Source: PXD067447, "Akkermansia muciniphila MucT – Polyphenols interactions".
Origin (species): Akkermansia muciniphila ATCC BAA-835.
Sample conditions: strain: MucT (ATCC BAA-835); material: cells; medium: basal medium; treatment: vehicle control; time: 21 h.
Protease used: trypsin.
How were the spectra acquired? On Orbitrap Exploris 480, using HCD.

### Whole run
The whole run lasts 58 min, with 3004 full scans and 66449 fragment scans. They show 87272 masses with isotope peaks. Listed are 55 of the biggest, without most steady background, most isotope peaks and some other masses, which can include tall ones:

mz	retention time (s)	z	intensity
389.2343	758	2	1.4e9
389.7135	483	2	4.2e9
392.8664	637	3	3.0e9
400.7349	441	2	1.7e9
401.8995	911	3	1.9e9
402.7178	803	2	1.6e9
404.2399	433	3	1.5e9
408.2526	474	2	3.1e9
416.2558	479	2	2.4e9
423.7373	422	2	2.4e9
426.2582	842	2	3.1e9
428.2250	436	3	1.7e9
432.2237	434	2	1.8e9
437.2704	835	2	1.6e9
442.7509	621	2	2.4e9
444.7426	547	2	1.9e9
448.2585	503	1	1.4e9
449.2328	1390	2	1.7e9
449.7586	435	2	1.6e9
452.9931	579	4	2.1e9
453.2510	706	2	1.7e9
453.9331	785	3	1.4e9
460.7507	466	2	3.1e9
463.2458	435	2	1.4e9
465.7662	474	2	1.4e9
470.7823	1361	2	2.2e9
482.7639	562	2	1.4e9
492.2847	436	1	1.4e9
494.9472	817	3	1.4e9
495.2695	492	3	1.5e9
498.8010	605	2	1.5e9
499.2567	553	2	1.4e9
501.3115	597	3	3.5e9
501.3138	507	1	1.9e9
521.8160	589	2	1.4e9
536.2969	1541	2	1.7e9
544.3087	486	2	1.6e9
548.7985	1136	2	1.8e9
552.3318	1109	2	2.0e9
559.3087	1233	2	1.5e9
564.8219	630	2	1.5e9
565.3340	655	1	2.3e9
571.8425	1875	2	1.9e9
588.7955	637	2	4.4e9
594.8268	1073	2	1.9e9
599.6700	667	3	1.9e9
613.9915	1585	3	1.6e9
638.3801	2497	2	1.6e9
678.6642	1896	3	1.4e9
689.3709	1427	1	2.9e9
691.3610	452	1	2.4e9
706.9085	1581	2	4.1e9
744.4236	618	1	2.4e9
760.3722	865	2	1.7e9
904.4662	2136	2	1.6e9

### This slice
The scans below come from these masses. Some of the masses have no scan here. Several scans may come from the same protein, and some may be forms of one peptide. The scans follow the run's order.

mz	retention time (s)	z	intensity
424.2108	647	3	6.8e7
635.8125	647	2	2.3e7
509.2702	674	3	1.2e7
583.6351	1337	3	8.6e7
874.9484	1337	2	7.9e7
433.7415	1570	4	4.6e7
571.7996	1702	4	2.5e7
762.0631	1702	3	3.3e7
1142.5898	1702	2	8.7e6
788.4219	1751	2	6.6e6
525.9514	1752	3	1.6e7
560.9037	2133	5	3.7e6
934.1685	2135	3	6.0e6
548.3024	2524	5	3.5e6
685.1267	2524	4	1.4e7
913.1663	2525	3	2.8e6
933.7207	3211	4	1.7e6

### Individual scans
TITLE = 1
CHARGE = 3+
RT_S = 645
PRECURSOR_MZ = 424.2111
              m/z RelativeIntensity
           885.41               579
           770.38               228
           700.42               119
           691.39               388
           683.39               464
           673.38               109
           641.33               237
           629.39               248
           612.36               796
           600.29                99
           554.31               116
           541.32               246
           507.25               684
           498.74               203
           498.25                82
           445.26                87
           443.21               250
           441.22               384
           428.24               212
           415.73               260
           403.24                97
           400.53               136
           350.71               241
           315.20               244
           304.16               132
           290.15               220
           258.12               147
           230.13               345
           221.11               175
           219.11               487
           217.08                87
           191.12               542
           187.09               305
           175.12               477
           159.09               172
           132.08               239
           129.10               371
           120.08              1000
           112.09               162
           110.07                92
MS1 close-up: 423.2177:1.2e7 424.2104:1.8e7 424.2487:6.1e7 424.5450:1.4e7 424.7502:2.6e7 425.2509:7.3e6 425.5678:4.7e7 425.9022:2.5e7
Peptide matches:
1. AWKDESLHER, probability 99%
From: Uncharacterized protein (Amuc_0126, B2ULS6)
Peak labels: [(110.07, "Imm-H"), (112.09, "Imm-R-17"), (159.09, "Imm-W"), (175.12, "y1"), (221.11, "y3(2+)"), (230.13, "a2"), (258.12, "b2"), (304.16, "y2"), (400.53, "y9(3+)"), (441.22, "y3"), (443.21, "y7(2+)"), (498.25, "y8-18(2+)"), (498.74, "y8-17(2+)"), (507.25, "y8(2+)"), (554.31, "y4"), (600.29, "y9(2+)"), (641.33, "y5"), (770.38, "y6"), (885.41, "y7")]
Probably mixed in: FAALNRR [z=2] - b2 219.11, b3 290.15, y3 445.26, y5 629.39, b6 673.38, y6 700.42

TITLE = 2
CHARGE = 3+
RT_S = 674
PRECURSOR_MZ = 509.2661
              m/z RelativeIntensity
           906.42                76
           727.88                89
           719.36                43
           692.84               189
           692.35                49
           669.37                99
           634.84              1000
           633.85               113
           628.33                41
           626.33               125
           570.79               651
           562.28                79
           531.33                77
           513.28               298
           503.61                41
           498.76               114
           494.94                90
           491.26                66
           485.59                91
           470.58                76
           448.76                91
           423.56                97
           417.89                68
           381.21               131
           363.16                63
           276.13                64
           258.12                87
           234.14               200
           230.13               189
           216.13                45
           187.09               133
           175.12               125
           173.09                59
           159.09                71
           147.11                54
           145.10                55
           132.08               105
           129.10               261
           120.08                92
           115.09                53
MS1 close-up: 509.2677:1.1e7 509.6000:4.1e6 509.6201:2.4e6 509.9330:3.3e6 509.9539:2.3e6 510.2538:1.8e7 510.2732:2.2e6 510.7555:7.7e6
Against scan 1, this peptide measures about 255.17 Da heavier. Recurring here: scan 1's b2 and y1. Shifted by that mass, divided by the ion's charge: that scan's y7(2+) to 570.79 (y9(2+) here), y8(2+) to 634.84 (y10(2+) here), y9(2+) to 727.88 (y11(2+) here), y9(3+) to 485.59 (y11(3+) here).
Peptide matches:
1. AWKDESLHERVR, probability 99%
From: Uncharacterized protein (Amuc_0126, B2ULS6)
Peak labels: [(159.09, "Imm-W"), (175.12, "y1"), (230.13, "a2"), (258.12, "b2"), (423.56, "y10(3+)"), (448.76, "y7(2+)"), (485.59, "y11(3+)"), (513.28, "y8(2+)"), (562.28, "y9-17(2+)"), (570.79, "y9(2+)"), (626.33, "y10-17(2+)"), (634.84, "y10(2+)"), (727.88, "y11(2+)")]

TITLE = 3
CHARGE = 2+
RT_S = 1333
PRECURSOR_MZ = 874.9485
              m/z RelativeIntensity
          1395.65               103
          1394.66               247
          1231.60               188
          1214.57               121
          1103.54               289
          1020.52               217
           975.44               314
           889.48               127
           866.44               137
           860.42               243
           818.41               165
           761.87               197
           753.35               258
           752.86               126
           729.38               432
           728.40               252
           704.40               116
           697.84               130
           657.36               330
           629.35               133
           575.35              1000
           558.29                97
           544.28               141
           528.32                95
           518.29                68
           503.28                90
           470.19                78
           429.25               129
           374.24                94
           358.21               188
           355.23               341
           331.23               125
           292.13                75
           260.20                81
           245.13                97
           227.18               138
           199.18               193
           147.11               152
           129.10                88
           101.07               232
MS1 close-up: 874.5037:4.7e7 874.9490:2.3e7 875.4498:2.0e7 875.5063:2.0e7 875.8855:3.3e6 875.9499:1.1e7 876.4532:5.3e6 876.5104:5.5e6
Peptide matches:
1. LLQYQKDMPEENIK, probability 99%
From: Uncharacterized protein (Amuc_0126, B2ULS6)
Peak labels: [(101.07, "Imm-Q"), (129.10, "y1-18"), (147.11, "y1"), (199.18, "a2"), (227.18, "b2"), (260.20, "y2"), (292.13, "internal QY"), (355.23, "b3"), (374.24, "y3"), (470.19, "internal PEEN"), (503.28, "y4"), (518.29, "b4"), (697.84, "y11(2+)"), (729.38, "y6"), (752.86, "y12-18(2+)"), (753.35, "y12-17(2+)"), (761.87, "y12(2+)"), (818.41, "y13(2+)"), (860.42, "y7"), (866.44, "precursor-17(2+)"), (889.48, "b7"), (975.44, "y8"), (1020.52, "b8"), (1103.54, "y9"), (1214.57, "y10-17"), (1231.60, "y10"), (1394.66, "y11")]

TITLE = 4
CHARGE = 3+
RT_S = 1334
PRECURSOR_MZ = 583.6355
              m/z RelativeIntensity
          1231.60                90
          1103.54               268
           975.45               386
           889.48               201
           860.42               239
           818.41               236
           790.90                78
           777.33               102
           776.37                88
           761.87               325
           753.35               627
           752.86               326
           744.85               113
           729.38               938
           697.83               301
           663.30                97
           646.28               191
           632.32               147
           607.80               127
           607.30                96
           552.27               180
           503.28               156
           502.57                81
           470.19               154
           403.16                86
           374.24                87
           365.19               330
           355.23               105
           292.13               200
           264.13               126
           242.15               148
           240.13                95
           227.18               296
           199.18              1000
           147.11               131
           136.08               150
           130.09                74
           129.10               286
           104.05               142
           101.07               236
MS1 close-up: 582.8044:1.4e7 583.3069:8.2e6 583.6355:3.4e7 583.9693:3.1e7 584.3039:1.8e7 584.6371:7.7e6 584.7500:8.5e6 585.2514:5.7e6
The same neutral mass as scan 3, at another charge and at about the same time. The peaks in common include scan 3's y6, y7, y8, y9, y10, y11(2+), y12(2+) and y13(2+).
Peptide matches:
1. LLQYQKDMPEENIK, probability 99%
From: Uncharacterized protein (Amuc_0126, B2ULS6)
Peak labels: [(101.07, "Imm-Q"), (104.05, "Imm-M"), (129.10, "y1-18"), (130.09, "y1-17"), (136.08, "Imm-Y"), (147.11, "y1"), (199.18, "a2"), (227.18, "b2"), (242.15, "internal LQ"), (264.13, "internal QY-28"), (292.13, "internal QY"), (355.23, "b3"), (365.19, "y6(2+)"), (374.24, "y3"), (470.19, "internal PEEN"), (503.28, "y4"), (552.27, "y9(2+)"), (607.30, "y10-18(2+)"), (607.80, "y10-18(2+)+i"), (632.32, "y5"), (697.83, "y11(2+)"), (729.38, "y6"), (752.86, "y12-18(2+)"), (753.35, "y12-17(2+)"), (761.87, "y12(2+)"), (818.41, "y13(2+)"), (860.42, "y7"), (889.48, "b7"), (975.45, "y8"), (1103.54, "y9"), (1231.60, "y10")]

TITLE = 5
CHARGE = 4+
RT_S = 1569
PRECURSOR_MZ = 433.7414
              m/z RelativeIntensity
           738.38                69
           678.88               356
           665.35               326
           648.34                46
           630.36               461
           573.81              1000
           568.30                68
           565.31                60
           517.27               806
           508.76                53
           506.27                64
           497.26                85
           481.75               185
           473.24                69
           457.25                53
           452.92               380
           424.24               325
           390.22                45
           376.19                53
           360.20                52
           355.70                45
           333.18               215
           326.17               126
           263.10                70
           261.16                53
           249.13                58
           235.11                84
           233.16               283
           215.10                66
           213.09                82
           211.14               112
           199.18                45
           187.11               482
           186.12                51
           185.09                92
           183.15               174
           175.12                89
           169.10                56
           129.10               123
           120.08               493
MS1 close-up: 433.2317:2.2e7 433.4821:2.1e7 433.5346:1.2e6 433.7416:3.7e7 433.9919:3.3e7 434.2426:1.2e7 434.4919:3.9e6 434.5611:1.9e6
Peptide matches:
1. LFDPLIADAKTSERR, probability 99%
From: Uncharacterized protein (Amuc_0126, B2ULS6)
Peak labels: [(120.08, "Imm-F"), (175.12, "y1"), (183.15, "internal PL-28"), (185.09, "internal DP-28"), (211.14, "internal PL"), (213.09, "internal DP"), (233.16, "a2"), (235.11, "internal FD-28"), (261.16, "b2"), (263.10, "internal FD"), (326.17, "internal DPL"), (376.19, "b3"), (424.24, "y7(2+)"), (452.92, "y12(3+)"), (473.24, "b4"), (481.75, "y8(2+)"), (508.76, "y9-17(2+)"), (517.27, "y9(2+)"), (565.31, "y10-17(2+)"), (573.81, "y10(2+)"), (630.36, "y11(2+)"), (648.34, "y5"), (678.88, "y12(2+)")]
Probably mixed in: DVFGKEYLLPAHQGR [z=4] - b2 215.10, y3 360.20, y4 497.26, y5 568.30, y6 665.35

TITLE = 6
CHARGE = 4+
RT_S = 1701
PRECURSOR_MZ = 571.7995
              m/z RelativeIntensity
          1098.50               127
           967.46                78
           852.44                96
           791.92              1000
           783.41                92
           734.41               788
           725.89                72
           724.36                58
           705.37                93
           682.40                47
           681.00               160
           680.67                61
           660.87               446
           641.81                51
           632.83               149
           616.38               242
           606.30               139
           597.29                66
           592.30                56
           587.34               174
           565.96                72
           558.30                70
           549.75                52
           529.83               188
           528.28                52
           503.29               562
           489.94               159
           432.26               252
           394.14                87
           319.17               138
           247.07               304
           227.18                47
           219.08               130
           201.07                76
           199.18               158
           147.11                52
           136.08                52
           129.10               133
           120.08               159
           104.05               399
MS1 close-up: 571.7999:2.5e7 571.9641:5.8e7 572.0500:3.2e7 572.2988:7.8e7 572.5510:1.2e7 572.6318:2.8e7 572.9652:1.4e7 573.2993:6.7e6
Relative to scan 4, the neutral mass is about 535.28 Da heavier. Shared peaks include scan 4's b2 and y1. Moved by the same mass, divided by the ion's charge: scan 4's y6(2+) to 632.83 (y10(2+) here).
Peptide matches:
1. LLQYQKDMPEENIKMLYK, probability 90%
From: Uncharacterized protein (Amuc_0126, B2ULS6)
Peak labels: [(104.05, "Imm-M"), (129.10, "y1-18"), (136.08, "Imm-Y"), (147.11, "y1"), (199.18, "a2"), (227.18, "b2"), (632.83, "y10(2+)"), (682.40, "y5"), (724.36, "y17(3+)")]
Probably mixed in: MDFFDRTGKIAIGSR [z=3] - b2 247.07, y3 319.17, b3 394.14, y4 432.26, y5 503.29, y6 616.38, b9 1098.50

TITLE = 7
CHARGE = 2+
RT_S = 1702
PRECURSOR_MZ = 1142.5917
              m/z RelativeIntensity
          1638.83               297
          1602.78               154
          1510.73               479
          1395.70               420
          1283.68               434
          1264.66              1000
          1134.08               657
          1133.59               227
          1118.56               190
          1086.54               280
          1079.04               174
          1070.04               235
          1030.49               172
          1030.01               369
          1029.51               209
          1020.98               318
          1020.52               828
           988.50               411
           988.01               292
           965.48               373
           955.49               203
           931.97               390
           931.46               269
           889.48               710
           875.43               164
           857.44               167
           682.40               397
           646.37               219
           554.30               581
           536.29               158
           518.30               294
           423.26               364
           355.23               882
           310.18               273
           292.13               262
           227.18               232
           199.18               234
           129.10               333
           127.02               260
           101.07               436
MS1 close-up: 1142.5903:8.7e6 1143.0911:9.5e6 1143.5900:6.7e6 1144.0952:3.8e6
Compared with scan 4, this peptide measures about 535.28 Da heavier. Recurring here: scan 4's b2, b3 and b7. Shifted by that mass: scan 4's y1 to 682.40 (y5 here), y6 to 1264.66 (y10 here), y7 to 1395.70 (y11 here), y8 to 1510.73 (y12 here), y9 to 1638.83 (y13 here).
Peptide matches:
1. LLQYQKDMPEENIKMLYK, probability 99%
From: Uncharacterized protein (Amuc_0126, B2ULS6)
Peak labels: [(101.07, "Imm-Q"), (129.10, "y1-18"), (199.18, "a2"), (227.18, "b2"), (292.13, "internal QY"), (310.18, "y2"), (355.23, "b3"), (423.26, "y3"), (518.30, "b4"), (536.29, "y4-18"), (554.30, "y4"), (682.40, "y5"), (875.43, "y14-17(2+)"), (889.48, "b7"), (931.46, "b15(2+)"), (931.97, "b15(2+)+i"), (965.48, "y15(2+)"), (988.01, "b16(2+)"), (988.50, "b16(2+)+i"), (1020.52, "b8"), (1020.98, "y16-17(2+)"), (1029.51, "y16(2+)"), (1030.01, "y16(2+)+i"), (1133.59, "precursor-18(2+)"), (1134.08, "precursor-17(2+)"), (1264.66, "y10"), (1395.70, "y11"), (1510.73, "y12"), (1602.78, "b13"), (1638.83, "y13")]

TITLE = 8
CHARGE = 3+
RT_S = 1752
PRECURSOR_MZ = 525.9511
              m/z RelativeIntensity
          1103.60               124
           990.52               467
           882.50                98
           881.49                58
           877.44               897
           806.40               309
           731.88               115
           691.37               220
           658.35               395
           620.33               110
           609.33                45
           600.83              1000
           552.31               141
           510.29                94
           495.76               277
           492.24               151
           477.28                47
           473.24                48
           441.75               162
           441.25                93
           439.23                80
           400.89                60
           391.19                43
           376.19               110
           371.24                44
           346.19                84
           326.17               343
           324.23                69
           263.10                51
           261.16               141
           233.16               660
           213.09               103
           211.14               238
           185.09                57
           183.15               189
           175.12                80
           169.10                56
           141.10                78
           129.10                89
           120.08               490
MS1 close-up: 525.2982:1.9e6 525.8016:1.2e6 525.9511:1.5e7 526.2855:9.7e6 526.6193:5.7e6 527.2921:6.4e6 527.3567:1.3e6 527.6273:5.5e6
Relative to scan 5, the neutral mass is about 156.11 Da lighter. The peaks in common include scan 5's b2, b3, b4 and y1. Shifted by that mass, divided by the ion's charge: scan 5's y5 to 492.24 (y4 here), y7(2+) to 346.19 (y6(2+) here), y10(2+) to 495.76 (y9(2+) here), y11(2+) to 552.31 (y10(2+) here), y12(2+) to 600.83 (y11(2+) here).
Peptide matches:
1. LFDPLIADAKTSER, probability 99%
From: Uncharacterized protein (Amuc_0126, B2ULS6)
Peak labels: [(120.08, "Imm-F"), (175.12, "y1"), (183.15, "internal PL-28"), (185.09, "internal DP-28"), (211.14, "internal PL"), (213.09, "internal DP"), (233.16, "a2"), (261.16, "b2"), (263.10, "internal FD"), (324.23, "internal PLI"), (326.17, "internal DPL"), (346.19, "y6(2+)"), (376.19, "b3"), (391.19, "y3"), (400.89, "y11(3+)"), (473.24, "b4"), (492.24, "y4"), (495.76, "y9(2+)"), (510.29, "internal PLIAD"), (552.31, "y10(2+)"), (600.83, "y11(2+)"), (620.33, "y5"), (658.35, "y12(2+)"), (691.37, "y6"), (731.88, "y13(2+)"), (806.40, "y7"), (877.44, "y8"), (990.52, "y9"), (1103.60, "y10")]

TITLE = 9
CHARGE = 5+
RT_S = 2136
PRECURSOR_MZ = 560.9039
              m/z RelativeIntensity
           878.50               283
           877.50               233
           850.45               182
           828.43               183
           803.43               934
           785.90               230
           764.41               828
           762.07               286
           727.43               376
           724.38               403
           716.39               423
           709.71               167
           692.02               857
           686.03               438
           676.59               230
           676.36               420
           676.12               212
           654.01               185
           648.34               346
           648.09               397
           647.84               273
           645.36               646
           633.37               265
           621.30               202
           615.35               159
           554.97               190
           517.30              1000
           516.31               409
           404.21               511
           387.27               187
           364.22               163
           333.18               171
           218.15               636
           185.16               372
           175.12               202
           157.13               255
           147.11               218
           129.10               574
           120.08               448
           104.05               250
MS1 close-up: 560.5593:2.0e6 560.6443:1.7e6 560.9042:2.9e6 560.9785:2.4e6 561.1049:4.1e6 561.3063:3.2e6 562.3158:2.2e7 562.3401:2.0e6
Peptide matches:
1. VLSVDRDRDDNATLKLFDPLIADAK, probability 90%
From: Uncharacterized protein (Amuc_0126, B2ULS6)
Peak labels: [(120.08, "Imm-F"), (129.10, "y1-18"), (147.11, "y1"), (185.16, "a2"), (218.15, "y2"), (333.18, "y3"), (364.22, "y7(2+)"), (404.21, "y4"), (517.30, "y5"), (692.02, "b18(3+)"), (724.38, "b19(3+)"), (727.43, "y7"), (762.07, "b20(3+)"), (785.90, "b14(2+)")]

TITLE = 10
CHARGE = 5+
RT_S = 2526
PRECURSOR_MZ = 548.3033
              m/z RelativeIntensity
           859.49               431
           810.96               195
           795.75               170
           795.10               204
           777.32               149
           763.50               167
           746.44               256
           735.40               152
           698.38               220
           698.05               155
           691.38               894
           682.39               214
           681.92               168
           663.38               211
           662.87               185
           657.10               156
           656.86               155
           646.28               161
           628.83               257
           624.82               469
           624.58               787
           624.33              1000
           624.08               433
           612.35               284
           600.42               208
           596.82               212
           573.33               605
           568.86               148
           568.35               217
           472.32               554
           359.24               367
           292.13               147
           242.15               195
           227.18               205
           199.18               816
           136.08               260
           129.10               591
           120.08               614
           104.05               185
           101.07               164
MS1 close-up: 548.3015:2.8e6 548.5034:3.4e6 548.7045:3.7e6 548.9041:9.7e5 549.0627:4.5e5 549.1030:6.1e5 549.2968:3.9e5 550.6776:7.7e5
Against scan 6, this peptide measures about 453.31 Da heavier. Recurring here: scan 6's b2. Shifted by that mass, divided by the ion's charge: that scan's y1 to 600.42 (y5 here), y10(2+) to 859.49 (y14(2+) here).
Peptide matches:
1. LLQYQKDMPEENIKMLYKLLAR, probability 99%
From: Uncharacterized protein (Amuc_0126, B2ULS6)
Peak labels: [(101.07, "Imm-Q"), (104.05, "Imm-M"), (136.08, "Imm-Y"), (199.18, "a2"), (227.18, "b2"), (359.24, "y3"), (472.32, "y4"), (568.35, "y9(2+)"), (573.33, "y14(3+)"), (600.42, "y5"), (681.92, "y11(2+)"), (698.05, "y17(3+)"), (698.38, "y17(3+)+i"), (746.44, "y12(2+)"), (763.50, "y6"), (795.10, "y19(3+)"), (810.96, "y13(2+)"), (859.49, "y14(2+)")]

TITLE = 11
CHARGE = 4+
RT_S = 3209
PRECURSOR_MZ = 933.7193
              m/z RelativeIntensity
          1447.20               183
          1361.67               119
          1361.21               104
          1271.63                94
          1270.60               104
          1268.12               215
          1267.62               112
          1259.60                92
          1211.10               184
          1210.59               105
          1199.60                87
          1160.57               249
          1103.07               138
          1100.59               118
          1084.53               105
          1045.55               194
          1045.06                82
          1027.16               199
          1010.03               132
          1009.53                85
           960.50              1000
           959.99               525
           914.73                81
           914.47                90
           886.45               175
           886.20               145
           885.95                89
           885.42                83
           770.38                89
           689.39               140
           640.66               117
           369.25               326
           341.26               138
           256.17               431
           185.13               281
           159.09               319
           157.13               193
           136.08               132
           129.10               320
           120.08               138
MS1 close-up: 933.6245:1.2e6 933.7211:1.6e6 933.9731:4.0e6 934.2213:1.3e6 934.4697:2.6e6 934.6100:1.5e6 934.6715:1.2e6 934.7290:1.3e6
Peptide matches:
1. ALAIITAWGDWNTDDAVPYLFKAWKDESLHER, probability 90%
From: Uncharacterized protein (Amuc_0126, B2ULS6)
Peak labels: [(120.08, "Imm-F"), (136.08, "Imm-Y"), (157.13, "a2"), (159.09, "Imm-W"), (185.13, "b2"), (256.17, "b3"), (341.26, "a4"), (369.25, "b4"), (770.38, "y6"), (885.42, "y7"), (959.99, "y15(2+)"), (960.50, "y15(2+)+i"), (1009.53, "y16(2+)"), (1010.03, "y16(2+)+i"), (1045.06, "y17(2+)"), (1210.59, "y20(2+)"), (1211.10, "y20(2+)+i"), (1267.62, "y21(2+)"), (1268.12, "y21(2+)+i"), (1270.60, "y10")]

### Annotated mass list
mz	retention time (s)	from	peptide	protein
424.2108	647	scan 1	AWKDESLHER	Uncharacterized protein (B2ULS6)
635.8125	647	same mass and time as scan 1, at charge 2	AWKDESLHER	Uncharacterized protein (B2ULS6)
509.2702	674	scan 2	AWKDESLHERVR	Uncharacterized protein (B2ULS6)
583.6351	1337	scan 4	LLQYQKDMPEENIK	Uncharacterized protein (B2ULS6)
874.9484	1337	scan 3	LLQYQKDMPEENIK	Uncharacterized protein (B2ULS6)
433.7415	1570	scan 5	LFDPLIADAKTSERR	Uncharacterized protein (B2ULS6)
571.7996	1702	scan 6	LLQYQKDMPEENIKMLYK	Uncharacterized protein (B2ULS6)
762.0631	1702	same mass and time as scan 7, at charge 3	LLQYQKDMPEENIKMLYK	Uncharacterized protein (B2ULS6)
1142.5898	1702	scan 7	LLQYQKDMPEENIKMLYK	Uncharacterized protein (B2ULS6)
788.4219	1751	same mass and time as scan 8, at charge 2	LFDPLIADAKTSER	Uncharacterized protein (B2ULS6)
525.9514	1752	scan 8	LFDPLIADAKTSER	Uncharacterized protein (B2ULS6)
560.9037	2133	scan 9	VLSVDRDRDDNATLKLFDPLIADAK	Uncharacterized protein (B2ULS6)
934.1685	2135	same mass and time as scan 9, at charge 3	VLSVDRDRDDNATLKLFDPLIADAK	Uncharacterized protein (B2ULS6)
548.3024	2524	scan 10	LLQYQKDMPEENIKMLYKLLAR	Uncharacterized protein (B2ULS6)
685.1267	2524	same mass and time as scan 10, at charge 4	LLQYQKDMPEENIKMLYKLLAR	Uncharacterized protein (B2ULS6)
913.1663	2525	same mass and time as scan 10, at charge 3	LLQYQKDMPEENIKMLYKLLAR	Uncharacterized protein (B2ULS6)
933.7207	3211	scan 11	ALAIITAWGDWNTDDAVPYLFKAWKDESLHER	Uncharacterized protein (B2ULS6)

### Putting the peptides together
- Scans 1, 2, 3, 4, 5, 6, 7, 8, 9, 10 and 11: 9 peptides of Uncharacterized protein (Amuc_0126, B2ULS6). These scans cover residues 532-553, 574-607 and 617-646 of its 769 residues.